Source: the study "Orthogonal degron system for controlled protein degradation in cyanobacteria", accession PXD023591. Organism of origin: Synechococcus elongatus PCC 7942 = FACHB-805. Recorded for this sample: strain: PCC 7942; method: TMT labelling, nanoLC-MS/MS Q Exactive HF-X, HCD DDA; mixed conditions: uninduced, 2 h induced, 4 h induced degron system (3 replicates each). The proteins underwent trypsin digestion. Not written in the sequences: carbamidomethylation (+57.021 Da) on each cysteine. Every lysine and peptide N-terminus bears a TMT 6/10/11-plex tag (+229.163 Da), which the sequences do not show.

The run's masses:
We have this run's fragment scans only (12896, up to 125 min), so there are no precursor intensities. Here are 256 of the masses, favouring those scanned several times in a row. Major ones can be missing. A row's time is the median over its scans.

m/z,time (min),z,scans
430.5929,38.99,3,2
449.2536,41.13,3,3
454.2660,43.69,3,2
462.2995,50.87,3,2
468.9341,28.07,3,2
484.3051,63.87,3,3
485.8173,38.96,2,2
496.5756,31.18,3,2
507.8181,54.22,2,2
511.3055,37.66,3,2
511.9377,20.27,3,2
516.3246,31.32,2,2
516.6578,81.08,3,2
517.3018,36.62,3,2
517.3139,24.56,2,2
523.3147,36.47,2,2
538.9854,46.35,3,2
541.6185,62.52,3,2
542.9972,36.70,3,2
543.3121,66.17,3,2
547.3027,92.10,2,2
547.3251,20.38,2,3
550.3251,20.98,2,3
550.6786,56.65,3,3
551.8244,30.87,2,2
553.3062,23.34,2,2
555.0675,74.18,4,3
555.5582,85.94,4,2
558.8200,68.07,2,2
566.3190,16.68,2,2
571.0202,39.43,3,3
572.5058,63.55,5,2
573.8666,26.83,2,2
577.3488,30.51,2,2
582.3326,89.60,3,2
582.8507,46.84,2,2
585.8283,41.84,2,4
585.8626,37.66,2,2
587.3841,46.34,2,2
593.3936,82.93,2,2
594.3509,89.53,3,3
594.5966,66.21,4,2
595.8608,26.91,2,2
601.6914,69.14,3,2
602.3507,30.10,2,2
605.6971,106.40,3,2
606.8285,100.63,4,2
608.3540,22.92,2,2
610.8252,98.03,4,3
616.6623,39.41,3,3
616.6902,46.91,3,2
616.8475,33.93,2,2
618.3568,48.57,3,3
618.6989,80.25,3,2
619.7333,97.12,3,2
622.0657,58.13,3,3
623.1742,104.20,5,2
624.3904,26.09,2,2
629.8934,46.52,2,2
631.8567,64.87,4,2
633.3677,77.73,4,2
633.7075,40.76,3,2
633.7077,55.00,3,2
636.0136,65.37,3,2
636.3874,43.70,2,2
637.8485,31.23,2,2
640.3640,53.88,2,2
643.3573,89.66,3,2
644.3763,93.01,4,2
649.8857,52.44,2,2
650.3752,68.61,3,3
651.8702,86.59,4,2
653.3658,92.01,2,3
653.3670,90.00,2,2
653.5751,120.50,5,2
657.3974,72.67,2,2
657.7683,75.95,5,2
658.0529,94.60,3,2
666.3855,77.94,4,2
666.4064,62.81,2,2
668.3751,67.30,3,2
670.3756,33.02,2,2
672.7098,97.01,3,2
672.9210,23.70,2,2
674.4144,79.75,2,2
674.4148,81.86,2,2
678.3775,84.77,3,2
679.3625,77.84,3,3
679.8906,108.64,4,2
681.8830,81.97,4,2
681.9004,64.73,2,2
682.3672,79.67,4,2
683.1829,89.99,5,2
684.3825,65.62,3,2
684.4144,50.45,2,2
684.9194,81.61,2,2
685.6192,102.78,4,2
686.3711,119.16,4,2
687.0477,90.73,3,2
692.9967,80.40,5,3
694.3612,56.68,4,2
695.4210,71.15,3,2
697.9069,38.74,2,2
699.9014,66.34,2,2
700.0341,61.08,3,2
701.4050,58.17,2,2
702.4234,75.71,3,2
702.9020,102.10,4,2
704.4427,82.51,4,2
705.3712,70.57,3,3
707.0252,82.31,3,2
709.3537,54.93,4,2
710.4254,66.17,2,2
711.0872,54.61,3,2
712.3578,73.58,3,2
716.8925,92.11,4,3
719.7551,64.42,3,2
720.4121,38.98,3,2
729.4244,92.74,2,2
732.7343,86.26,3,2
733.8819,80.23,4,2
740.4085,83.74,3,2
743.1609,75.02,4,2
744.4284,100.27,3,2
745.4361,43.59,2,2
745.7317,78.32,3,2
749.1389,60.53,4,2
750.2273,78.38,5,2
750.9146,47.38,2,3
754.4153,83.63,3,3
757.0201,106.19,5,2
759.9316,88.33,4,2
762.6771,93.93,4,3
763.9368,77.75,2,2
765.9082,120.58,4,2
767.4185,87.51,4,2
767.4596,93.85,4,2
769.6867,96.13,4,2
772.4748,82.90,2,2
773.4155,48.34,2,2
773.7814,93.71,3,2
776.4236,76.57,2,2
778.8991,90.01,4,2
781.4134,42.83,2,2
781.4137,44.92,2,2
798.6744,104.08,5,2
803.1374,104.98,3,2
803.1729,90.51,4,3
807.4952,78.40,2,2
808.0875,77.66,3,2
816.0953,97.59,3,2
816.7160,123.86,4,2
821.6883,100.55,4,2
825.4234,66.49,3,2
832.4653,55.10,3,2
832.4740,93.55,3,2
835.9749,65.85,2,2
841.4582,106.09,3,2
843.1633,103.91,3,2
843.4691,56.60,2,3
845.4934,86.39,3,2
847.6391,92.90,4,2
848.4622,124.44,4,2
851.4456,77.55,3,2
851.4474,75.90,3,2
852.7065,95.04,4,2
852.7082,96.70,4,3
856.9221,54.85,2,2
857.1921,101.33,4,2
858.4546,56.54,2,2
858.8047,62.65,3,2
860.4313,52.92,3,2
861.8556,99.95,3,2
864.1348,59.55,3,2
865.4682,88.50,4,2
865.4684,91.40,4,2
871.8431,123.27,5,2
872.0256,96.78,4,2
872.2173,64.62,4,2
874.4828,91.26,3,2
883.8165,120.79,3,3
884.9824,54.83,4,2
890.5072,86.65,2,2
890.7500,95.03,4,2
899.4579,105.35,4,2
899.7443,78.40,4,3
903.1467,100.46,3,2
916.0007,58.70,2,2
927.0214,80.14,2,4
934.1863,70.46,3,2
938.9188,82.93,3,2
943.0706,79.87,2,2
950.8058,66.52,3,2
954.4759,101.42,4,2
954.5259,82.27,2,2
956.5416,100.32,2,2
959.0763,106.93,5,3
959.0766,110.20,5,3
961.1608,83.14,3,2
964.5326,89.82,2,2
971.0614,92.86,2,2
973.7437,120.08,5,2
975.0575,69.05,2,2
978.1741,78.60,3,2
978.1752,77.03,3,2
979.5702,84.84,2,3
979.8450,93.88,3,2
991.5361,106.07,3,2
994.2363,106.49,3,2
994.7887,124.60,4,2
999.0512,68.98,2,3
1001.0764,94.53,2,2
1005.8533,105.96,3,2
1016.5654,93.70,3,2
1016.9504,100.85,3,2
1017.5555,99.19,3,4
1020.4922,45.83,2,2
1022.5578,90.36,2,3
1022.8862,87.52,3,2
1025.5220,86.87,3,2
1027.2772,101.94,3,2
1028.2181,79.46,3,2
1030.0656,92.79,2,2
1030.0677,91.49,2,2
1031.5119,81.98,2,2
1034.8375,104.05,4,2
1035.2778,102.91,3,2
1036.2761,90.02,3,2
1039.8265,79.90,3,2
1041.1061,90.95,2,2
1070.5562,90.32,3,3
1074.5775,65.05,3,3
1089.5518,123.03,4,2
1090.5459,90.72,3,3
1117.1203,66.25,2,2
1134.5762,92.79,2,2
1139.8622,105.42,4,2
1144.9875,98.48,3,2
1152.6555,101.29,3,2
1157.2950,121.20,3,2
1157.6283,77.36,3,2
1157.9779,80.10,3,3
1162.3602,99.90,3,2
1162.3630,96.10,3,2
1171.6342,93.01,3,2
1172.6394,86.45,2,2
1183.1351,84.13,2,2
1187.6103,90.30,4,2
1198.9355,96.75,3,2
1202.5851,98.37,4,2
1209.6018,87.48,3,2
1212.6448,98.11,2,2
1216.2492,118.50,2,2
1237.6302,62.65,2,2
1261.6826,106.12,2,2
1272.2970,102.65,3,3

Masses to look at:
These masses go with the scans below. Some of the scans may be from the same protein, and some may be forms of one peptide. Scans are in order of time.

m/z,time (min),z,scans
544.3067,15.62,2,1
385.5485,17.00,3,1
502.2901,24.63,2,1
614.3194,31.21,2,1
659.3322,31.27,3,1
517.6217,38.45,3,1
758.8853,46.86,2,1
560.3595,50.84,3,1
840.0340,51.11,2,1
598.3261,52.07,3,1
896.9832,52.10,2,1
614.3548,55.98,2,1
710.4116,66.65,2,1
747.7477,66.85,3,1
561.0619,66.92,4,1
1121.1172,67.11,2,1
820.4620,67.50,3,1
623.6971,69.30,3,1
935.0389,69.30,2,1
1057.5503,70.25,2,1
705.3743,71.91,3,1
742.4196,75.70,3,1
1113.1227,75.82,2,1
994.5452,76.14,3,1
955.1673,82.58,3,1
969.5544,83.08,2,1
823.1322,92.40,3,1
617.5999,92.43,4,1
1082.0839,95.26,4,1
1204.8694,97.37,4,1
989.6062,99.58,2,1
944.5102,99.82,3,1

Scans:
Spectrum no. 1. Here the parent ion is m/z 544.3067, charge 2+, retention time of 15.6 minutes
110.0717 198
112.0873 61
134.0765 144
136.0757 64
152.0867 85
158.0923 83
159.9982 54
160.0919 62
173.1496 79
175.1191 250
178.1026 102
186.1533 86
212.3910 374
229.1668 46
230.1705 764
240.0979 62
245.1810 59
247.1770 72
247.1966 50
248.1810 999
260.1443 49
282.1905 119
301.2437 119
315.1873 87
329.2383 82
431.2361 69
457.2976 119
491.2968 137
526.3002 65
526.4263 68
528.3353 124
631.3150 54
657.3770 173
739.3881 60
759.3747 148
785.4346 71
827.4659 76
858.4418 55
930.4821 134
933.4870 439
Call: VQAEQQR 0.99
Source protein: Uncharacterized protein (Synpcc7942_1267, Q31NS2)
Fragment ions: cleaved tag = 230.1705 | y1 = 175.1191 | b4 = 657.3770 | y6 = 759.3747 | b3 = 528.3353 | a1 = 301.2437 | b2 = 457.2976 | y1-NH3 = 158.0923 | b1 = 329.2383 | b5 = 785.4346 | y3 = 431.2361 | imm. R-NH3 = 112.0873 | y5 = 631.3150

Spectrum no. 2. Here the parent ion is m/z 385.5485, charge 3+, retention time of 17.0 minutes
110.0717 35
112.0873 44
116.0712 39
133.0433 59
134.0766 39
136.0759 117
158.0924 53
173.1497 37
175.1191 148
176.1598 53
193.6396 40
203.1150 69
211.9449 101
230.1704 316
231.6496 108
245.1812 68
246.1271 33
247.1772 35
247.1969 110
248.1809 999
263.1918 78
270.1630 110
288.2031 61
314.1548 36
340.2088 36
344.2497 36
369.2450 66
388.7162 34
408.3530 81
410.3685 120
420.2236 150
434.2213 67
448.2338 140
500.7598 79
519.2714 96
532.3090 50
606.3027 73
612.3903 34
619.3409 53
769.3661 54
Call: RYSACLR 0.99
Source protein: Allophycocyanin, beta subunit (apcF, O50209)
Fragment ions: cleaved tag = 230.1704 | y1 = 175.1191 | y3 = 448.2338 | imm. Y = 136.0759 | y4 = 519.2714 | y5 = 606.3027 | b5++ = 434.2213 | y2 = 288.2031 | imm. C(cam) = 133.0433 | y6 = 769.3661 | b3-NH3 = 619.3409 | y1-NH3 = 158.0924 | b2-NH3 = 532.3090 | imm. R-NH3 = 112.0873 | b1++ = 193.6396

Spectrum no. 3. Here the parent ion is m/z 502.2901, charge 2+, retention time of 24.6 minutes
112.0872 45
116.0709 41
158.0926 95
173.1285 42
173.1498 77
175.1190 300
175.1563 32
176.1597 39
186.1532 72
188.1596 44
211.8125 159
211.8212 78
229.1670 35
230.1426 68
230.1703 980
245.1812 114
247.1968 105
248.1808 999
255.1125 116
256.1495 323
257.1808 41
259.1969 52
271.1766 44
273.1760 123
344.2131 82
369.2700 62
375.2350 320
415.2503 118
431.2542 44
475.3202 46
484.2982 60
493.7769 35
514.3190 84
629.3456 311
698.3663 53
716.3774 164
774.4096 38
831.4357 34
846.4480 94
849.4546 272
Call: NAVDSLR 0.99
Source protein: Allophycocyanin, beta subunit (apcF, O50209)
Fragment ions: cleaved tag = 230.1703 | y3 = 375.2350 | b4 = 629.3456 | y1 = 175.1190 | b5 = 716.3774 | b2 = 415.2503 | y1-NH3 = 158.0926 | b3 = 514.3190 | b1 = 344.2131 | b5-H2O = 698.3663 | imm. R-NH3 = 112.0872 | y2-NH3 = 271.1766 | precursor-NH3++ = 493.7769

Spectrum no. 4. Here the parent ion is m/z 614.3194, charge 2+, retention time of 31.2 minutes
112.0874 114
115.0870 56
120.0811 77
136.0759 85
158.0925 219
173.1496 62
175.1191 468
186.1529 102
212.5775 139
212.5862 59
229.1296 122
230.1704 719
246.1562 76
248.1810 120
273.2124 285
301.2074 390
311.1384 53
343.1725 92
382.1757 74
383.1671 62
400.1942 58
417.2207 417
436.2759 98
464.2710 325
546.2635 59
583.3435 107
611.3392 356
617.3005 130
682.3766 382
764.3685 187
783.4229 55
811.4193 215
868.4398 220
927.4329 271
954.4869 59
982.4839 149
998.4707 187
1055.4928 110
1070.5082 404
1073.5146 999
Call: AYFAEGNAR 0.99
Source protein: Allophycocyanin, beta subunit (apcF, O50209)
Fragment ions: cleaved tag = 230.1704 | y1 = 175.1191 | y4 = 417.2207 | b1 = 301.2074 | b4 = 682.3766 | b3 = 611.3392 | b2 = 464.2710 | a1 = 273.2124 | y8 = 927.4329 | b6 = 868.4398 | y1-NH3 = 158.0925 | b5 = 811.4193 | y7 = 764.3685 | b7 = 982.4839 | y6 = 617.3005 | y2-NH3 = 229.1296 | imm. R-NH3 = 112.0874 | a3 = 583.3435 | a2 = 436.2759 | y3-NH3 = 343.1725 | imm. Y = 136.0759 | imm. F = 120.0811 | y2 = 246.1562 | int(YFA) = 382.1757 | a7 = 954.4869 | y5 = 546.2635 | y4-NH3 = 400.1942 | a5 = 783.4229 | int(YF) = 311.1384

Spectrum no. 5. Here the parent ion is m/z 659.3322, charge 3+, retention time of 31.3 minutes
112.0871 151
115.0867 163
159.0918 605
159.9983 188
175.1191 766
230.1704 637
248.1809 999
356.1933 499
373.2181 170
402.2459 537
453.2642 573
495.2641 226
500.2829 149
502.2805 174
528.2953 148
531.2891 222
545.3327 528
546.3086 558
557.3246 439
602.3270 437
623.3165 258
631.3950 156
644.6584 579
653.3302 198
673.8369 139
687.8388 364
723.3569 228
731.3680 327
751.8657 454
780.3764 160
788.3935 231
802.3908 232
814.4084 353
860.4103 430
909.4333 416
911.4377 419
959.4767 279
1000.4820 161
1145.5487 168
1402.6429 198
Call: STRPCWVEEAGTPTR 0.99
Source protein: DUF3747 domain-containing protein (Synpcc7942_1338, Q31NK1)
Fragment ions: y1 = 175.1191 | cleaved tag = 230.1704 | imm. W = 159.0918 | y3-NH3 = 356.1933 | b11++ = 751.8657 | b3-NH3 = 557.3246 | y6 = 602.3270 | y8 = 860.4103 | b9++ = 687.8388 | b5-NH3 = 814.4084 | y7 = 731.3680 | y9 = 959.4767 | b8++ = 623.3165 | b12++ = 802.3908 | b10++ = 723.3569 | y5 = 531.2891 | y12 = 1402.6429 | precursor-H2O+++ = 653.3302 | y3 = 373.2181 | y10 = 1145.5487 | b6-NH3 = 1000.4820 | imm. R-NH3 = 112.0871

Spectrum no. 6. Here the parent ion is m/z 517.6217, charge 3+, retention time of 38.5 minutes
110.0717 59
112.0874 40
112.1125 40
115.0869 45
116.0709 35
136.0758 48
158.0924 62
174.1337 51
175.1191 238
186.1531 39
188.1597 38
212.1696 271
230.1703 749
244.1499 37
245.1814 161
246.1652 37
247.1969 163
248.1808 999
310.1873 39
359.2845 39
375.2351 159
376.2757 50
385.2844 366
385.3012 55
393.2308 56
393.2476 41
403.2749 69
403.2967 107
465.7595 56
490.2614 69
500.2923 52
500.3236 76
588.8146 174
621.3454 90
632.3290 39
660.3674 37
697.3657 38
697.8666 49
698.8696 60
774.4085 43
Call: YLDRNAVDSLR 0.99
Source protein: Allophycocyanin, beta subunit (apcF, O50209)
Fragment ions: cleaved tag = 230.1703 | y1 = 175.1191 | b8++ = 588.8146 | y3 = 375.2351 | b3 = 621.3454 | y4 = 490.2614 | y1-NH3 = 158.0924 | y8++ = 465.7595 | b1 = 393.2308 | imm. Y = 136.0758 | y7 = 774.4085 | imm. R-NH3 = 112.0874 | b9++ = 632.3290 | y6 = 660.3674

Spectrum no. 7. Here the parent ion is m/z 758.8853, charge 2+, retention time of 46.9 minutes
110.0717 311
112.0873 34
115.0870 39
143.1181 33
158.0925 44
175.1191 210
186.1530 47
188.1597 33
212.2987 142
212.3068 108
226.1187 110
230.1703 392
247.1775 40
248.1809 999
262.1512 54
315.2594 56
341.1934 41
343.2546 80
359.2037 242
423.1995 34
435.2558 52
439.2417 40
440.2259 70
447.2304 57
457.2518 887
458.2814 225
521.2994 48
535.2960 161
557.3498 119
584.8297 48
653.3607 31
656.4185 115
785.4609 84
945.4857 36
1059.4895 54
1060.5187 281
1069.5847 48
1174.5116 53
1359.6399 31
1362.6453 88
Call: LDVVECDPQGR 0.99
Source protein: Thioredoxin domain 2 (Synpcc7942_2089, Q31LF0)
Fragment ions: y4 = 457.2518 | cleaved tag = 230.1703 | b7 = 1060.5187 | b2 = 458.2814 | y1 = 175.1191 | b3 = 557.3498 | b4 = 656.4185 | int(PQ) = 226.1187 | b5 = 785.4609 | b1 = 343.2546 | y4-NH3 = 440.2259 | a1 = 315.2594 | y9 = 1059.4895 | y10 = 1174.5116 | y1-NH3 = 158.0925 | y4-H2O = 439.2417 | b6 = 945.4857 | imm. R-NH3 = 112.0873

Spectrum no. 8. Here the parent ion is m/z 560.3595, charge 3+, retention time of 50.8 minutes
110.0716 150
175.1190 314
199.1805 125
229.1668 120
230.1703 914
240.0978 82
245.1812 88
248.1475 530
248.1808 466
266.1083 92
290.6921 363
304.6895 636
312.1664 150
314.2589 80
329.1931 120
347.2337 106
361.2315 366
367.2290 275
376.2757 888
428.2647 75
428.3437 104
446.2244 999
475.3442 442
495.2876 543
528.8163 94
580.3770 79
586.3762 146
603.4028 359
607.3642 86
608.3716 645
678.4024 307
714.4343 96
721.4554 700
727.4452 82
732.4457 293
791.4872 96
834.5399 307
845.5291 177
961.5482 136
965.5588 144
Call: HQLLIIEQVK 0.99
Source protein: DUF3747 domain-containing protein (Synpcc7942_1338, Q31NK1)
Fragment ions: cleaved tag = 230.1703 | y1 = 376.2757 | b4 = 721.4554 | b3 = 608.3716 | b3++ = 304.6895 | b2 = 495.2876 | b2++ = 248.1475 | y2 = 475.3442 | b4++ = 361.2315 | y3 = 603.4028 | b5 = 834.5399 | y4 = 732.4457 | b1 = 367.2290 | y5 = 845.5291 | imm. H = 110.0716 | y3-NH3 = 586.3762 | y4-H2O = 714.4343 | a3 = 580.3770

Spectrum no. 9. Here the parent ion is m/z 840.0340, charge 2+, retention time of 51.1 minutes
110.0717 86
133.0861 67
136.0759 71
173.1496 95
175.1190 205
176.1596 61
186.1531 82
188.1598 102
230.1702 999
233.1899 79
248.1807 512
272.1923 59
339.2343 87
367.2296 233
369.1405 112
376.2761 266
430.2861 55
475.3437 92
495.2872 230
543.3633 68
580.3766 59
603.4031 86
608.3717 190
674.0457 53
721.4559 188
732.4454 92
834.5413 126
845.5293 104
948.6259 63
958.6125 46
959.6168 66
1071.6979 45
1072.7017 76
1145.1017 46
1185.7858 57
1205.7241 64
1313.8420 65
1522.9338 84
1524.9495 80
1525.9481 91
Same neutral mass as scan 8, in a different charge state and at about the same time. Recurring here: scan 8's b3, b4, b5, y1, y2, y3, y4 and y5.
Call: HQLLIIEQVK 0.99
Source protein: DUF3747 domain-containing protein (Synpcc7942_1338, Q31NK1)
Fragment ions: cleaved tag = 230.1702 | y1 = 376.2761 | b1 = 367.2296 | b2 = 495.2872 | b3 = 608.3717 | b4 = 721.4559 | b5 = 834.5413 | y5 = 845.5293 | y4 = 732.4454 | y2 = 475.3437 | a1 = 339.2343 | imm. H = 110.0717 | y3 = 603.4031 | a3 = 580.3766 | y6 = 958.6125 | y7 = 1071.6979

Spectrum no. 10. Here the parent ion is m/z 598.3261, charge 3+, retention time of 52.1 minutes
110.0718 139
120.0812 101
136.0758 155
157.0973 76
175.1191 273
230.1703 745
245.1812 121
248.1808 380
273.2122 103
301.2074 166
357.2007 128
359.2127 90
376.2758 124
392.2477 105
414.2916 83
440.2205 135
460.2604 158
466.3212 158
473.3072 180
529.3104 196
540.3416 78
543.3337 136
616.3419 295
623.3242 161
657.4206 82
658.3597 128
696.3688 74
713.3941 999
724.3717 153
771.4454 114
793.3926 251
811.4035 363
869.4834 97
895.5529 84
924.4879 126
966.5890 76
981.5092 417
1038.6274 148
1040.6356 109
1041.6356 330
Call: ETYTSLGVPSGPTVR 0.99
Source protein: Allophycocyanin, beta subunit (apcF, O50209)
Fragment ions: y7 = 713.3941 | cleaved tag = 230.1703 | b7 = 981.5092 | b5 = 811.4035 | y6 = 616.3419 | y1 = 175.1191 | b5-H2O = 793.3926 | y5 = 529.3104 | b3 = 623.3242 | b2 = 460.2604 | imm. Y = 136.0758 | b4 = 724.3717 | y13-H2O++ = 658.3597 | y7++ = 357.2007 | b6 = 924.4879 | y9 = 869.4834 | b1 = 359.2127 | int(GV) = 157.0973 | y7-NH3 = 696.3688

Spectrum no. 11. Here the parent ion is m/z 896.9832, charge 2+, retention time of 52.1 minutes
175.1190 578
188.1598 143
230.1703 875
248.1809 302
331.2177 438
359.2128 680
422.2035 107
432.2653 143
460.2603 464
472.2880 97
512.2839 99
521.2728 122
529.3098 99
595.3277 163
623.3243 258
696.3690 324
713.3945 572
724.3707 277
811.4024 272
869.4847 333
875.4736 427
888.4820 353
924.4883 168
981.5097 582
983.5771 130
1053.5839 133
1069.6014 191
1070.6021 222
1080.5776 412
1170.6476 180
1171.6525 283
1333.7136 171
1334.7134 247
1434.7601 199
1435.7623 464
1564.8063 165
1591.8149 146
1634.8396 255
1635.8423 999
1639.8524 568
Same neutral mass as scan 10, at another charge and at about the same time. Shared peaks include scan 10's b4, b5, b6, b7, y1, y5, y7 and y9.
Call: ETYTSLGVPSGPTVR 0.99
Source protein: Allophycocyanin, beta subunit (apcF, O50209)
Fragment ions: cleaved tag = 230.1703 | b1 = 359.2128 | b7 = 981.5097 | y1 = 175.1190 | y7 = 713.3945 | b2 = 460.2603 | a1 = 331.2177 | b8 = 1080.5776 | y9 = 869.4847 | y7-NH3 = 696.3690 | b4 = 724.3707 | b5 = 811.4024 | b3 = 623.3243 | y13 13C = 1334.7134 | y11 13C = 1070.6021 | y14 = 1434.7601 | y11 = 1069.6014 | y12 = 1170.6476 | y13 = 1333.7136 | b6 = 924.4883 | a3 = 595.3277 | a2 = 432.2653 | y5-NH3 = 512.2839 | y5 = 529.3098 | y4 = 472.2880

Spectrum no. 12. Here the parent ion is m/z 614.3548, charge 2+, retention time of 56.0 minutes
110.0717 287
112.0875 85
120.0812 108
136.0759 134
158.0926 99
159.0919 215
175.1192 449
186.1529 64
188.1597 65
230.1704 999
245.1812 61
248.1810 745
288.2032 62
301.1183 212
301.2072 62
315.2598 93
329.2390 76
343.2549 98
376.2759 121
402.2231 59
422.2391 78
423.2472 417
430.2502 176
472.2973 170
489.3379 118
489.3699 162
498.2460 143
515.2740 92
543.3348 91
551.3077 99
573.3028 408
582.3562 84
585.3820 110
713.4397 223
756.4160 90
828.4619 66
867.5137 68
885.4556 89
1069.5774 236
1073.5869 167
Call: LELQPGWR 0.99
Source protein: DUF3747 domain-containing protein (Synpcc7942_1338, Q31NK1)
Fragment ions: cleaved tag = 230.1704 | y1 = 175.1192 | b4 = 713.4397 | imm. W = 159.0919 | b2 = 472.2973 | y4-NH3 = 498.2460 | b3 = 585.3820 | y1-NH3 = 158.0926 | b1 = 343.2549 | a1 = 315.2598 | y4 = 515.2740 | y6 = 756.4160 | y7 = 885.4556 | imm. R-NH3 = 112.0875 | b6 = 867.5137

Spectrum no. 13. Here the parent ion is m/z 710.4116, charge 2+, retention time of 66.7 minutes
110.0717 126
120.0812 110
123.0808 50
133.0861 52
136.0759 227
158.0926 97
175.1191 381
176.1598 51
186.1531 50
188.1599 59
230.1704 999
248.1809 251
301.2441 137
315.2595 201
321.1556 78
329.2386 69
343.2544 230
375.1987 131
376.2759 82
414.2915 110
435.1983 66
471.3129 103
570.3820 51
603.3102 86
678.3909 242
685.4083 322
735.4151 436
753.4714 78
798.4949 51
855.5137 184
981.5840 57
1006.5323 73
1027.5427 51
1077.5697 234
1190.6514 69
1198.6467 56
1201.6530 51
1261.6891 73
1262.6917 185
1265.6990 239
Call: IAGVDLGLNYR 0.99
Source protein: DUF3747 domain-containing protein (Synpcc7942_1338, Q31NK1)
Fragment ions: cleaved tag = 230.1704 | y6 = 735.4151 | y1 = 175.1191 | b5 = 685.4083 | y10 = 1077.5697 | b1 = 343.2544 | imm. Y = 136.0759 | a1 = 315.2595 | b7 = 855.5137 | b2 = 414.2915 | b3 = 471.3129 | y1-NH3 = 158.0926 | y2-NH3 = 321.1556 | y9 = 1006.5323 | y3-NH3 = 435.1983 | b4 = 570.3820 | b6 = 798.4949

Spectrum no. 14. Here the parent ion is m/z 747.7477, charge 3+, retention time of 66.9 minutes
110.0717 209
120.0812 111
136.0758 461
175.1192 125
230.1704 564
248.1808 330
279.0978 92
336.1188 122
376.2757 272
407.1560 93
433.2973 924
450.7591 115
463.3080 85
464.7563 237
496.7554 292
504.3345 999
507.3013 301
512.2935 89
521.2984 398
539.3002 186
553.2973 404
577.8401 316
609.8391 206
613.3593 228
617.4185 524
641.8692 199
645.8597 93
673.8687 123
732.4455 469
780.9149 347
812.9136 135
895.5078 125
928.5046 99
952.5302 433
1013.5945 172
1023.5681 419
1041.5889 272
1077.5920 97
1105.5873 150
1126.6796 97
Call: M[Oxidation]RDAVSSLIAGYDLAGK 0.99
Source protein: Allophycocyanin, beta subunit (apcF, O50209)
Fragment ions: y3 = 504.3345 | y2 = 433.2973 | cleaved tag = 230.1704 | y4 = 617.4185 | y5 = 732.4455 | imm. Y = 136.0758 | y7 = 952.5302 | y8 = 1023.5681 | b8++ = 553.2973 | b7++ = 496.7554 | b8-CH4SO = 1041.5889 | y1 = 376.2757 | b9++ = 609.8391 | b8 = 1105.5873 | b13++ = 812.9136 | y6 = 895.5078 | b11++ = 673.8687 | int(GYD) = 336.1188 | b7-CH4SO = 928.5046 | a8 = 1077.5920 | int(AGYD) = 407.1560 | int(YD) = 279.0978

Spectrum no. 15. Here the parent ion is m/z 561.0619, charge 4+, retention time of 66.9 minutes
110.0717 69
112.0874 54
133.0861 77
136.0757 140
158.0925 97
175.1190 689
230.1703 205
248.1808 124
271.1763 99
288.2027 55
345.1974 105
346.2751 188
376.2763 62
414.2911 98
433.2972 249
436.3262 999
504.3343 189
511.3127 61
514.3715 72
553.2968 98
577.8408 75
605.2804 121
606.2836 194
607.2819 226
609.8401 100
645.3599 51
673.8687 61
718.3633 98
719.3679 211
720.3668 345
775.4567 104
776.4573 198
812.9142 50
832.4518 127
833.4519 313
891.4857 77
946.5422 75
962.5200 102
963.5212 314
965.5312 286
The same neutral mass as scan 14, at another charge and at about the same time. The peaks in common include that scan's b8++, b9++, b11++, b13++, y1, y2 and y3.
Call: M[Oxidation]RDAVSSLIAGYDLAGK 0.99
Source protein: Allophycocyanin, beta subunit (apcF, O50209)
Fragment ions: y2 = 433.2972 | b4 = 719.3679 | cleaved tag = 230.1703 | y3 = 504.3343 | imm. Y = 136.0757 | b9++ = 609.8401 | b8++ = 553.2968 | y1 = 376.2763 | b11++ = 673.8687 | imm. R-NH3 = 112.0874 | b10++ = 645.3599 | b13++ = 812.9142

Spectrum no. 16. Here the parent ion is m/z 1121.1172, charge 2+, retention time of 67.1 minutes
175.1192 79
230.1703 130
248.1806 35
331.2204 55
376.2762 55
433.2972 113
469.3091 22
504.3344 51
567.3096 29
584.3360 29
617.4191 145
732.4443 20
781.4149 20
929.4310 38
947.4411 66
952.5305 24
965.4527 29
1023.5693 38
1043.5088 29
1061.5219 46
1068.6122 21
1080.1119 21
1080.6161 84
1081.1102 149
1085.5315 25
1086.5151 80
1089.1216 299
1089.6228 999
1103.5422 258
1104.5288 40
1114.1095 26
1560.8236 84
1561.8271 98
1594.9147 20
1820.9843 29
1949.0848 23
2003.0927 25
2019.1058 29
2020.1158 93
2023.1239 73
Same neutral mass as scan 15, at another charge and at about the same time. The peaks in common include scan 15's y1, y2 and y3.
Call: M[Oxidation]RDAVSSLIAGYDLAGK 0.90
Source protein: Allophycocyanin, beta subunit (apcF, O50209)
Fragment ions: precursor-CH4SO++ = 1089.1216 | y4 = 617.4191 | cleaved tag = 230.1703 | y2 = 433.2972 | b13-CH4SO 13C = 1561.8271 | b13-CH4SO = 1560.8236 | y1 = 376.2762 | y3 = 504.3344 | y8 = 1023.5693 | b3-CH4SO = 584.3360 | y7 = 952.5305 | b2-CH4SO = 469.3091 | y5 = 732.4443

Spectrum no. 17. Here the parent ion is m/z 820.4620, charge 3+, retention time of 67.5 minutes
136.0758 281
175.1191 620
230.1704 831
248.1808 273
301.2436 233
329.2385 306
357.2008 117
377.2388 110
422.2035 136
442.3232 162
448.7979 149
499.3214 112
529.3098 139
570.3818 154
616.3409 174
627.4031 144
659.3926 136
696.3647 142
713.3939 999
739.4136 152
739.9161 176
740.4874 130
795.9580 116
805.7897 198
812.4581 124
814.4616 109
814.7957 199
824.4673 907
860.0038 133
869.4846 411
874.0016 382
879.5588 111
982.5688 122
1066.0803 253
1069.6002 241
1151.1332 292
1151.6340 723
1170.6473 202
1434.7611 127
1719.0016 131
Relative to scan 10, this peptide measures about 666.41 Da heavier. Shared peaks include that scan's y1, y5, y6, y7, y7++ and y9.
Call: VLQGLRETYTSLGVPSGPTVR 0.99
Source protein: Allophycocyanin, beta subunit (apcF, O50209)
Fragment ions: y7 = 713.3939 | b13++ = 824.4673 | cleaved tag = 230.1704 | y1 = 175.1191 | y9 = 869.4846 | b14++ = 874.0016 | b1 = 329.2385 | imm. Y = 136.0758 | y20++ = 1066.0803 | y11 = 1069.6002 | a1 = 301.2436 | y12 = 1170.6473 | precursor-NH3+++ = 814.7957 | b11++ 13C = 739.9161 | y6 = 616.3409 | b2 = 442.3232 | b3 = 570.3818 | b11++ = 739.4136 | b6++ = 448.7979 | b4 = 627.4031 | y7-NH3 = 696.3647 | y5 = 529.3098 | b5 = 740.4874 | y14 = 1434.7611 | y8 = 812.4581 | y10 = 982.5688 | y7++ = 357.2008 | b12++ = 795.9580 | b6-NH3 = 879.5588 | precursor-H2O+++ = 814.4616

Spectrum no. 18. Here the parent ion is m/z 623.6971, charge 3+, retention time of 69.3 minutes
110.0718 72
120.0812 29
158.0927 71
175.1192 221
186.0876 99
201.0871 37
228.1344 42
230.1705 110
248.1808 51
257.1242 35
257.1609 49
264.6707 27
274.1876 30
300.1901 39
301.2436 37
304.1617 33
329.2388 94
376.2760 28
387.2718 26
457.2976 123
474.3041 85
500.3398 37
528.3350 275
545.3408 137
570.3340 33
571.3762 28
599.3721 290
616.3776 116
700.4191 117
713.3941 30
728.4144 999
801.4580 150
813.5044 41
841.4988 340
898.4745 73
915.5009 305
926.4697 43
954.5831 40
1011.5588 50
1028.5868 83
Call: VQAAEIINANAASLVR 0.99
Source protein: Allophycocyanin, beta subunit (apcF, O50209)
Fragment ions: b5 = 728.4144 | b6 = 841.4988 | y9 = 915.5009 | b4 = 599.3721 | b3 = 528.3350 | y1 = 175.1192 | y8 = 801.4580 | y5 = 545.3408 | b2 = 457.2976 | a5 = 700.4191 | y6 = 616.3776 | cleaved tag = 230.1705 | int(NA) = 186.0876 | b1 = 329.2388 | y4 = 474.3041 | y10 = 1028.5868 | y9-NH3 = 898.4745 | y1-NH3 = 158.0927 | y10-NH3 = 1011.5588 | y2-NH3 = 257.1609 | int(IN) = 228.1344 | a6 = 813.5044 | b7 = 954.5831 | int(SLV) = 300.1901 | a1 = 301.2436 | int(AE) = 201.0871 | a3 = 500.3398 | int(ANA) = 257.1242 | y2 = 274.1876 | y7-NH3 = 713.3941 | a4 = 571.3762 | y3 = 387.2718

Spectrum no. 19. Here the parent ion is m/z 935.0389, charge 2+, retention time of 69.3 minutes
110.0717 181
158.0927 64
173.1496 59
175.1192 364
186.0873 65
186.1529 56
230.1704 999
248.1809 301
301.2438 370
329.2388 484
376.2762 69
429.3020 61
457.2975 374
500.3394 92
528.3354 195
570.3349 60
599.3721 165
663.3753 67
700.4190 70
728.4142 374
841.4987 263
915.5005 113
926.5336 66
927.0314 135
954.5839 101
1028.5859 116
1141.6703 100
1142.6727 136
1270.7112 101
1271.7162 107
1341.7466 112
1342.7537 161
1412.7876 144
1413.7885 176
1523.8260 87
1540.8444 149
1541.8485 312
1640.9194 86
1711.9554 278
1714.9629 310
Same neutral mass as scan 18, in a different charge state and at about the same time. Recurring here: scan 18's b3, b4, b5, b6, b7, y1, y9 and y10.
Call: VQAAEIINANAASLVR 0.99
Source protein: Allophycocyanin, beta subunit (apcF, O50209)
Fragment ions: cleaved tag = 230.1704 | b1 = 329.2388 | b5 = 728.4142 | b2 = 457.2975 | a1 = 301.2438 | y1 = 175.1192 | b6 = 841.4987 | b3 = 528.3354 | y14 13C = 1413.7885 | b4 = 599.3721 | y13 13C = 1342.7537 | y15 = 1540.8444 | y14 = 1412.7876 | y11 13C = 1142.6727 | precursor-NH3++ 13C = 927.0314 | y10 = 1028.5859 | y9 = 915.5005 | y13 = 1341.7466 | y12 13C = 1271.7162 | b7 = 954.5839 | y12 = 1270.7112 | y11 = 1141.6703 | a3 = 500.3394 | y15-NH3 = 1523.8260 | a5 = 700.4190 | precursor-NH3++ = 926.5336 | int(NA) = 186.0873 | y1-NH3 = 158.0927 | a2 = 429.3020

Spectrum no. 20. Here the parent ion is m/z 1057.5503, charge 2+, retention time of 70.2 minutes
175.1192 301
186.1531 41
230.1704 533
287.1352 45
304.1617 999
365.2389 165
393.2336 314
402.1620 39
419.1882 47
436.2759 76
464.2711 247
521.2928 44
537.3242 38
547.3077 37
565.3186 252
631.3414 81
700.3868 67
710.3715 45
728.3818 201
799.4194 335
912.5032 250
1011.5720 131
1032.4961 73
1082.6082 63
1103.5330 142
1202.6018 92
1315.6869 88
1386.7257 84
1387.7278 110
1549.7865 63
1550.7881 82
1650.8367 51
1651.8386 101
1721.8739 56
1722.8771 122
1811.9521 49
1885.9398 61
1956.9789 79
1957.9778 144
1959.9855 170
Call: YATYALVAGNTEVLDER 0.99
Source protein: Allophycocyanin, beta subunit (apcF, O50209)
Fragment ions: y2 = 304.1617 | cleaved tag = 230.1704 | b5 = 799.4194 | b1 = 393.2336 | y1 = 175.1192 | b3 = 565.3186 | b6 = 912.5032 | b2 = 464.2711 | b4 = 728.3818 | a1 = 365.2389 | y10 = 1103.5330 | b7 = 1011.5720 | y13 13C = 1387.7278 | y11 = 1202.6018 | y12 = 1315.6869 | y13 = 1386.7257 | y14 13C = 1550.7881 | y5 = 631.3414 | a2 = 436.2759 | y9 = 1032.4961 | a4 = 700.3868 | y14 = 1549.7865 | b8 = 1082.6082 | y16 = 1721.8739 | y15 = 1650.8367 | y3 = 419.1882 | b4-H2O = 710.3715 | y2-NH3 = 287.1352 | y3-NH3 = 402.1620 | a3 = 537.3242 | b3-H2O = 547.3077

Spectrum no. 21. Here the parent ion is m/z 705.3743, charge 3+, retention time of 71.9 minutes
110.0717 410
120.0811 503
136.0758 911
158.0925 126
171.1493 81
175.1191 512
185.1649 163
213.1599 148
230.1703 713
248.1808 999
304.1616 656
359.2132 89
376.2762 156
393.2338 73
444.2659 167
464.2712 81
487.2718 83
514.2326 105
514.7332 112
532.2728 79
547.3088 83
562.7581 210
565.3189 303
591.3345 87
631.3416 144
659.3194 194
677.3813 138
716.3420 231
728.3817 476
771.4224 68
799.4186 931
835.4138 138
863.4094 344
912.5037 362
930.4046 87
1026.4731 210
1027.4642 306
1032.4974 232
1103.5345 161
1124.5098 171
The same neutral mass as scan 20, in a different charge state, but 2 min later. Recurring here: that scan's b4, b5, b6, y1, y2, y5, y9 and y10.
Call: YATYALVAGNTEVLDER 0.99
Source protein: Allophycocyanin, beta subunit (apcF, O50209)
Fragment ions: b5 = 799.4186 | imm. Y = 136.0758 | cleaved tag = 230.1703 | y2 = 304.1616 | y1 = 175.1191 | b4 = 728.3817 | b6 = 912.5037 | b3 = 565.3189 | y9 = 1032.4974 | int(LV-CO) = 185.1649 | y10 = 1103.5345 | int(LV) = 213.1599 | y5 = 631.3416 | y1-NH3 = 158.0925 | b3-H2O = 547.3088 | b2 = 464.2712 | y4 = 532.2728 | b1 = 393.2338 | a5 = 771.4224

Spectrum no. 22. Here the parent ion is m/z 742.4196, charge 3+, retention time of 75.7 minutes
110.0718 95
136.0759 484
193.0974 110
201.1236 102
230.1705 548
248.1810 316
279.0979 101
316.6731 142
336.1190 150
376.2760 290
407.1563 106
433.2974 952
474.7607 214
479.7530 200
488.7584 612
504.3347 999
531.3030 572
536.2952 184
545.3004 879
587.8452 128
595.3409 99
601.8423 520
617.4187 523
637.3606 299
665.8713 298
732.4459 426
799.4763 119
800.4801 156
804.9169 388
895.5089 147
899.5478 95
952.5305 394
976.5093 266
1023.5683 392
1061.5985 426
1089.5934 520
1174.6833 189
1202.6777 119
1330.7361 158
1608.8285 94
Against scan 15, this peptide measures about 15.98 Da lighter. Recurring here: scan 15's y1, y2 and y3. Moved by the same mass, divided by the ion's charge: scan 15's b8++ to 545.3004, b9++ to 601.8423, b10++ to 637.3606, b11++ to 665.8713, b13++ to 804.9169.
Call: MRDAVSSLIAGYDLAGK 0.99
Source protein: Allophycocyanin, beta subunit (apcF, O50209)
Fragment ions: y3 = 504.3347 | y2 = 433.2974 | b8++ = 545.3004 | b7++ = 488.7584 | cleaved tag = 230.1705 | y4 = 617.4187 | b9++ = 601.8423 | b8 = 1089.5934 | imm. Y = 136.0759 | y5 = 732.4459 | a8 = 1061.5985 | y7 = 952.5305 | y8 = 1023.5683 | b13++ = 804.9169 | b10++ = 637.3606 | b11++ = 665.8713 | y1 = 376.2760 | b7 = 976.5093 | b7-H2O++ = 479.7530 | a9 = 1174.6833 | b8-H2O++ = 536.2952 | b11 = 1330.7361 | int(GYD) = 336.1190 | y6 = 895.5089 | b3++ = 316.6731 | b9 = 1202.6777 | int(AGYD) = 407.1563 | int(SL) = 201.1236 | int(YD) = 279.0979 | b13 = 1608.8285

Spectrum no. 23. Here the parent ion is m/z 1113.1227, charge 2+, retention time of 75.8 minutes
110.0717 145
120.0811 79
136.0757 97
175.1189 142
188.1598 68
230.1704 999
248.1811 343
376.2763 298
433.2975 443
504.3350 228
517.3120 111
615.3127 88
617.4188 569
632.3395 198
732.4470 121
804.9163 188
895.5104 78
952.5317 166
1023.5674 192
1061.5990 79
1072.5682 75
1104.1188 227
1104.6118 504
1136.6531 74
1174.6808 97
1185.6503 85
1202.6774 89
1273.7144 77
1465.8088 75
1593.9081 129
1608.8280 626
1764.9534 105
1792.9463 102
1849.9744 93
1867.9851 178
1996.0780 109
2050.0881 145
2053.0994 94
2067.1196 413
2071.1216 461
Same neutral mass as scan 22, at another charge and at about the same time. Recurring here: that scan's y1, y2, y3, y4, y5, y6, y7 and y8.
Call: MRDAVSSLIAGYDLAGK 0.99
Source protein: Allophycocyanin, beta subunit (apcF, O50209)
Fragment ions: cleaved tag = 230.1704 | b13 = 1608.8280 | y4 = 617.4188 | precursor-NH3++ = 1104.6118 | y2 = 433.2975 | y1 = 376.2763 | y3 = 504.3350 | precursor-H2O++ = 1104.1188 | b3 = 632.3395 | y8 = 1023.5674 | b13++ = 804.9163 | y7 = 952.5317 | y14 = 1593.9081 | y5 = 732.4470 | b2 = 517.3120 | a15 = 1764.9534 | b15 = 1792.9463 | imm. Y = 136.0757 | a9 = 1174.6808 | b16 = 1849.9744 | b9 = 1202.6774 | b3-NH3 = 615.3127 | b9-NH3 = 1185.6503 | y6 = 895.5104 | b10 = 1273.7144 | b8-NH3 = 1072.5682 | y9 = 1136.6531

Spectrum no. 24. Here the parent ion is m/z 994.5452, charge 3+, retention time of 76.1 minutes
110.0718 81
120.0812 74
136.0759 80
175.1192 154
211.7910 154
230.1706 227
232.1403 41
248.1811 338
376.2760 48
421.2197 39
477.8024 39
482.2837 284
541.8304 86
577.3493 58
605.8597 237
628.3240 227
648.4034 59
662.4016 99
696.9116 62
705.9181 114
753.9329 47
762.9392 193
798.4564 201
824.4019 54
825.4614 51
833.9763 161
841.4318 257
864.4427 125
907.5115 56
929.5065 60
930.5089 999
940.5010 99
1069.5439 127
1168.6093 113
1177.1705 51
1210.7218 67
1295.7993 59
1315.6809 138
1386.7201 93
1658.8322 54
Call: VRQLVEQAGISNAAFVEVPFDHLGR 0.99
Source protein: Allophycocyanin, beta subunit (apcF, O50209)
Fragment ions: y4 = 482.2837 | y7 = 841.4318 | b9++ = 605.8597 | cleaved tag = 230.1706 | b13++ = 798.4564 | b12++ = 762.9392 | b14++ = 833.9763 | y1 = 175.1192 | y11 = 1315.6809 | y9 = 1069.5439 | b11++ = 705.9181 | y10 = 1168.6093 | y8 = 940.5010 | b10++ = 662.4016 | y12 = 1386.7201 | b7++ = 541.8304 | imm. H = 110.0718 | imm. F = 120.0812 | b9 = 1210.7218 | b11-H2O++ = 696.9116 | b8++ = 577.3493 | b15++ = 907.5115 | y15 = 1658.8322 | y7-NH3 = 824.4019 | b14-NH3++ = 825.4614 | b12-H2O++ = 753.9329 | y2 = 232.1403 | y7++ = 421.2197 | b6++ = 477.8024

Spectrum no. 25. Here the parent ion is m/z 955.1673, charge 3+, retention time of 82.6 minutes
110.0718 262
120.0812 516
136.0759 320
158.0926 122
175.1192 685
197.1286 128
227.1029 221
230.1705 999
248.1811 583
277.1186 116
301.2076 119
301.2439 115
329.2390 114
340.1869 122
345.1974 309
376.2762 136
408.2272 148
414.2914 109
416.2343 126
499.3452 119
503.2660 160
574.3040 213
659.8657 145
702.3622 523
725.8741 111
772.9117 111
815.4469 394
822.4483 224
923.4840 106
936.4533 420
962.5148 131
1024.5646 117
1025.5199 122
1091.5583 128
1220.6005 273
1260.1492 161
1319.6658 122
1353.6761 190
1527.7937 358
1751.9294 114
Call: DASAQLFEEVPELLRPGGNAYTTR 0.99
Source protein: Allophycocyanin, beta subunit (apcF, O50209)
Fragment ions: cleaved tag = 230.1705 | y1 = 175.1192 | b5 = 702.3622 | imm. F = 120.0812 | y9 = 936.4533 | b6 = 815.4469 | y14-NH3 = 1527.7937 | imm. Y = 136.0759 | b1 = 345.1974 | b9 = 1220.6005 | y15++ = 822.4483 | int(PE) = 227.1029 | b4 = 574.3040 | y23++ = 1260.1492 | b3 = 503.2660 | y12++ = 659.8657 | b7 = 962.5148 | int(VP) = 197.1286 | b8 = 1091.5583 | b2 = 416.2343 | y1-NH3 = 158.0926 | b10 = 1319.6658 | int(PEL) = 340.1869 | int(FE) = 277.1186 | y14++ = 772.9117

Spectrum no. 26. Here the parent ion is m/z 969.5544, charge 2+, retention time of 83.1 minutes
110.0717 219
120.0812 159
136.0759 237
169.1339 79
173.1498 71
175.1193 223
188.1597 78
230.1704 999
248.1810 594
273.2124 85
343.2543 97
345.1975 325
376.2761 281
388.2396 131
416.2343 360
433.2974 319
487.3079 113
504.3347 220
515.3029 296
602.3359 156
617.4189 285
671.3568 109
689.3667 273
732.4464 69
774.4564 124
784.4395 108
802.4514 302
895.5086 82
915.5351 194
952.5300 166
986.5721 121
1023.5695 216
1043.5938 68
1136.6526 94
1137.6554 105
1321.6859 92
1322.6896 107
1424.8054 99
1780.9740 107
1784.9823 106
Against scan 23, this peptide measures about 287.14 Da lighter. The peaks in common include that scan's y2, y3, y4, y5, y6, y7, y8 and y9. Shifted by that mass: scan 23's b3 to 345.1975 (b1 here), b9 to 915.5351 (b7 here), b10 to 986.5721 (b8 here), b13 to 1321.6859 (b11 here).
Call: DAVSSLIAGYDLAGK 0.99
Source protein: Allophycocyanin, beta subunit (apcF, O50209)
Fragment ions: cleaved tag = 230.1704 | b2 = 416.2343 | b1 = 345.1975 | y2 = 433.2974 | b6 = 802.4514 | b3 = 515.3029 | y4 = 617.4189 | y1 = 376.2761 | b5 = 689.3667 | imm. Y = 136.0759 | y3 = 504.3347 | y8 = 1023.5695 | b7 = 915.5351 | y7 = 952.5300 | b4 = 602.3359 | a2 = 388.2396 | a6 = 774.4564 | b8 = 986.5721 | a3 = 487.3079 | b5-H2O = 671.3568 | b6-H2O = 784.4395 | b11 13C = 1322.6896 | y9 13C = 1137.6554 | y9 = 1136.6526 | b11 = 1321.6859 | y6 = 895.5086 | y5 = 732.4464 | b9 = 1043.5938

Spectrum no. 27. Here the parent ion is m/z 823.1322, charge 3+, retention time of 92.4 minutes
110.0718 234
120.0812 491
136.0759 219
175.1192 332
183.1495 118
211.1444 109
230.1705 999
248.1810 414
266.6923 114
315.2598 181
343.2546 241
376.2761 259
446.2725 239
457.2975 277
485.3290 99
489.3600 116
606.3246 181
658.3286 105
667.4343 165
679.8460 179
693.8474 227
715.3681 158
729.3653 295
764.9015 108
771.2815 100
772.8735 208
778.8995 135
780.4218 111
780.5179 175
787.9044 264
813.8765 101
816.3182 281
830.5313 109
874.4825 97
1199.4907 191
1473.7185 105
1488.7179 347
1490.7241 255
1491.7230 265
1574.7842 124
Call: INPLLLTFDFSGICDRK 0.99
Source protein: DUF3747 domain-containing protein (Synpcc7942_1338, Q31NK1)
Fragment ions: cleaved tag = 230.1705 | imm. F = 120.0812 | b2 = 457.2975 | y1 = 376.2761 | b1 = 343.2546 | y8++ = 606.3246 | a1 = 315.2598 | b5 = 780.5179 | b4 = 667.4343 | y11 = 1574.7842 | y2++ = 266.6923

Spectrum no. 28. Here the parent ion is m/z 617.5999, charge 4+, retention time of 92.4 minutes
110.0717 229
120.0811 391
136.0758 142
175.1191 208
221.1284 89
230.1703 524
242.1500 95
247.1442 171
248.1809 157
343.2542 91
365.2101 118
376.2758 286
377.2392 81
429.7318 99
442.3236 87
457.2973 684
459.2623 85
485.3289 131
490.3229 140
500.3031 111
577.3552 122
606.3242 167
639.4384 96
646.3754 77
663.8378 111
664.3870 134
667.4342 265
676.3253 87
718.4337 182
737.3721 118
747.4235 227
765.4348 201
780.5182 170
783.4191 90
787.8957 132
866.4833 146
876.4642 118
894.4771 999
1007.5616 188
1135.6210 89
The same neutral mass as scan 27, at another charge and at about the same time. Shared peaks include scan 27's b1, b2, b4, b5, y1 and y8++.
Call: INPLLLTFDFSGICDRK 0.99
Source protein: DUF3747 domain-containing protein (Synpcc7942_1338, Q31NK1)
Fragment ions: b2 = 457.2973 | cleaved tag = 230.1703 | imm. F = 120.0811 | y1 = 376.2758 | b4 = 667.4342 | b5 = 780.5182 | y8++ = 606.3242 | y11++ = 787.8957 | y10++ = 737.3721 | y9++ = 663.8378 | a4 = 639.4384 | b1 = 343.2542

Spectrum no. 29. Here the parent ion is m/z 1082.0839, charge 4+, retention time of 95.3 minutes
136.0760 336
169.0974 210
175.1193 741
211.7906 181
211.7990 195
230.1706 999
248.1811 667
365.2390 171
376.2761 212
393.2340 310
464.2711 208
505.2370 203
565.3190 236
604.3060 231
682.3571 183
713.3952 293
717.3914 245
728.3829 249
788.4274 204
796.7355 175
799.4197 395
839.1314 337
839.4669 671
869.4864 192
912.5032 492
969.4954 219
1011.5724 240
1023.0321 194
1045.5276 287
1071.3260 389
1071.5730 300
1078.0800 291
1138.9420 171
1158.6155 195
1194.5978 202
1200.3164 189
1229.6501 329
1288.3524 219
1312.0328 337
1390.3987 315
Compared with scan 17, the neutral mass is about 1865.94 Da heavier. The peaks in common include that scan's y1, y7 and y9.
Call: YATYALVAGNTEVLDERVLQGLRETYTSLGVPSGPTVR 0.90
Source protein: Allophycocyanin, beta subunit (apcF, O50209)
Fragment ions: cleaved tag = 230.1706 | y1 = 175.1193 | y23+++ 13C = 839.4669 | b6 = 912.5032 | b5 = 799.4197 | y23+++ = 839.1314 | imm. Y = 136.0760 | b1 = 393.2340 | y7 = 713.3952 | b4 = 728.3829 | b7 = 1011.5724 | b3 = 565.3190 | b2 = 464.2711 | y9 = 869.4864 | a1 = 365.2390

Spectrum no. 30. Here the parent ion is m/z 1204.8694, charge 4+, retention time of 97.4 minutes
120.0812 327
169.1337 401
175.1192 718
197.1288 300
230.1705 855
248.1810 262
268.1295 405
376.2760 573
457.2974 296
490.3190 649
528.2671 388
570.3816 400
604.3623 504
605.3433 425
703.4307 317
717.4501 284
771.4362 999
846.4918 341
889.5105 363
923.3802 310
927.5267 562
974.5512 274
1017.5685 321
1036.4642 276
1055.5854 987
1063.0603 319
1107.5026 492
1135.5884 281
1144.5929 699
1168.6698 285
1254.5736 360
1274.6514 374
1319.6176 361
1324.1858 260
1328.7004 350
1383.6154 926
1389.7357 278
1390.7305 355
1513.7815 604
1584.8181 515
Call: NILFEGAQGTLLDLDHGTYPYVTSSNPVAGGACIGAGVGPTIIDR 0.90
Fragment ions: y7 = 771.4362 | y11 = 1055.5854 | cleaved tag = 230.1705 | y1 = 175.1192 | b19++ = 1144.5929 | y16 = 1513.7815 | y9 = 927.5267 | y17 = 1584.8181 | int(PV-CO) = 169.1337 | b3 = 570.3816 | b21++ = 1274.6514 | y13 = 1328.7004 | b5 = 846.4918 | imm. F = 120.0812 | b18++ = 1063.0603 | int(PV) = 197.1288 | b2 = 457.2974 | y12 = 1168.6698 | b4 = 717.4501 | b19-H2O++ = 1135.5884 | b7 = 974.5512 | b22++ = 1324.1858

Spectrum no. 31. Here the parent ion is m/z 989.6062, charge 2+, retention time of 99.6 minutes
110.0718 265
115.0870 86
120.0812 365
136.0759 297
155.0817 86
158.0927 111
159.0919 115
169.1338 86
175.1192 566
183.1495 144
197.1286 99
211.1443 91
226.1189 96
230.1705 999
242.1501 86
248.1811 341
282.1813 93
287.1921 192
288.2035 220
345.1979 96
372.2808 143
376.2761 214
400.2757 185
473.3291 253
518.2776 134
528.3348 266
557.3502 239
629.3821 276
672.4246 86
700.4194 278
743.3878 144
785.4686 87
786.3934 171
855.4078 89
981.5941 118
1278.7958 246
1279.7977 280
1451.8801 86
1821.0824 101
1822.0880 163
Call: GLQTAPIAVLPTLWLR 0.99
Source protein: Uncharacterized protein SEC0006 (SEC0006, Q8KPV2)
Fragment ions: cleaved tag = 230.1705 | y1 = 175.1192 | y11 13C = 1279.7977 | b5 = 700.4194 | b4 = 629.3821 | b3 = 528.3348 | y11 = 1278.7958 | y2 = 288.2035 | b1 = 287.1921 | b2 = 400.2757 | a2 = 372.2808 | b8 = 981.5941 | imm. W = 159.0919 | y1-NH3 = 158.0927 | int(API) = 282.1813 | y6 = 785.4686 | a5 = 672.4246

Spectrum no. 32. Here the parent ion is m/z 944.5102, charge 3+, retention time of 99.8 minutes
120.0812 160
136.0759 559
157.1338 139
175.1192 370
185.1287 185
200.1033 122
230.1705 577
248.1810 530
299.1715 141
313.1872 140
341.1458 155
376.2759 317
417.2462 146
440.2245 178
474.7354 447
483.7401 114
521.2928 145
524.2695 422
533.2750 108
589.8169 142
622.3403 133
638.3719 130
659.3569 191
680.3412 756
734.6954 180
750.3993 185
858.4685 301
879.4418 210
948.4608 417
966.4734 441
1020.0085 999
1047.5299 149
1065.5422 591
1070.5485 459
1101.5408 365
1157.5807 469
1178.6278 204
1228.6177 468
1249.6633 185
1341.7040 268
Call: YQTQESVLAQLLASPDQIAELER 0.99
Source protein: Uncharacterized protein (Synpcc7942_1267, Q31NS2)
Fragment ions: b7 = 1065.5422 | cleaved tag = 230.1705 | imm. Y = 136.0759 | y10 = 1157.5807 | y11 = 1228.6177 | y9 = 1070.5485 | b6 = 966.4734 | b6-H2O = 948.4608 | y1 = 175.1192 | y7 = 858.4685 | y12 = 1341.7040 | b5 = 879.4418 | b8 = 1178.6278 | b9 = 1249.6633 | int(LA) = 185.1287 | b4 = 750.3993 | int(PDQ) = 341.1458 | b7-H2O = 1047.5299 | y3 = 417.2462 | b2 = 521.2928 | int(LAQ) = 313.1872 | int(LA-CO) = 157.1338 | b3 = 622.3403 | int(AQ) = 200.1033

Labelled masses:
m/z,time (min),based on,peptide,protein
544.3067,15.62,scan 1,VQAEQQR,Uncharacterized protein (Q31NS2)
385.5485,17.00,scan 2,RYSACLR,apcF
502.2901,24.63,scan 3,NAVDSLR,apcF
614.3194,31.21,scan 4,AYFAEGNAR,apcF
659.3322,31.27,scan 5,STRPCWVEEAGTPTR,DUF3747 domain-containing protein (Q31NK1)
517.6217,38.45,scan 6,YLDRNAVDSLR,apcF
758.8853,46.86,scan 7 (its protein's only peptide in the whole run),LDVVECDPQGR,Thioredoxin domain 2 (Q31LF0) (rests on one peptide)
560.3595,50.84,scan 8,HQLLIIEQVK,DUF3747 domain-containing protein (Q31NK1)
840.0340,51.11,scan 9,HQLLIIEQVK,DUF3747 domain-containing protein (Q31NK1)
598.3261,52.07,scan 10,ETYTSLGVPSGPTVR,apcF
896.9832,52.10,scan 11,ETYTSLGVPSGPTVR,apcF
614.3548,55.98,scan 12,LELQPGWR,DUF3747 domain-containing protein (Q31NK1)
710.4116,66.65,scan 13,IAGVDLGLNYR,DUF3747 domain-containing protein (Q31NK1)
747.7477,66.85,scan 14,M[Oxidation]RDAVSSLIAGYDLAGK,apcF
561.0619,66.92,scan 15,M[Oxidation]RDAVSSLIAGYDLAGK,apcF
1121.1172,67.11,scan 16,M[Oxidation]RDAVSSLIAGYDLAGK,apcF
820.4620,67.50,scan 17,VLQGLRETYTSLGVPSGPTVR,apcF
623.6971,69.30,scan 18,VQAAEIINANAASLVR,apcF
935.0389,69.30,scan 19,VQAAEIINANAASLVR,apcF
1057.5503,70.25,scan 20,YATYALVAGNTEVLDER,apcF
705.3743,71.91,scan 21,YATYALVAGNTEVLDER,apcF
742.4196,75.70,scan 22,MRDAVSSLIAGYDLAGK,apcF
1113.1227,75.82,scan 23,MRDAVSSLIAGYDLAGK,apcF
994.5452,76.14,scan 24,VRQLVEQAGISNAAFVEVPFDHLGR,apcF
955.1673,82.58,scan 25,DASAQLFEEVPELLRPGGNAYTTR,apcF
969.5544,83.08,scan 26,DAVSSLIAGYDLAGK,apcF
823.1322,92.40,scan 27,INPLLLTFDFSGICDRK,DUF3747 domain-containing protein (Q31NK1)
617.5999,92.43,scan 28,INPLLLTFDFSGICDRK,DUF3747 domain-containing protein (Q31NK1)
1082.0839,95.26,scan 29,YATYALVAGNTEVLDERVLQGLRETYTSLGVPSGPTVR,apcF
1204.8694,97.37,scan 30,NILFEGAQGTLLDLDHGTYPYVTSSNPVAGGACIGAGVGPTIIDR,-
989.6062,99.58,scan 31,GLQTAPIAVLPTLWLR,Uncharacterized protein SEC0006 (Q8KPV2)
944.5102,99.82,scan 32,YQTQESVLAQLLASPDQIAELER,Uncharacterized protein (Q31NS2)

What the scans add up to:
- Scans 1 and 32: 2 peptides of Uncharacterized protein (Synpcc7942_1267, Q31NS2). These scans cover residues 139-161 and 204-210 of its 259 residues.
- Scans 2, 3, 4, 6, 10, 11, 14, 15, 16, 17, 18, 19, 20, 21, 22, 23, 24, 25, 26 and 29: 13 peptides of Allophycocyanin, beta subunit (apcF, O50209). These scans cover residues 1-84, 92-129 and 138-162 of its 169 residues.
- Scans 5, 8, 9, 12, 13, 27 and 28: 5 peptides of DUF3747 domain-containing protein (Synpcc7942_1338, Q31NK1). These scans cover residues 55-96, 106-116 and 154-161 of its 260 residues.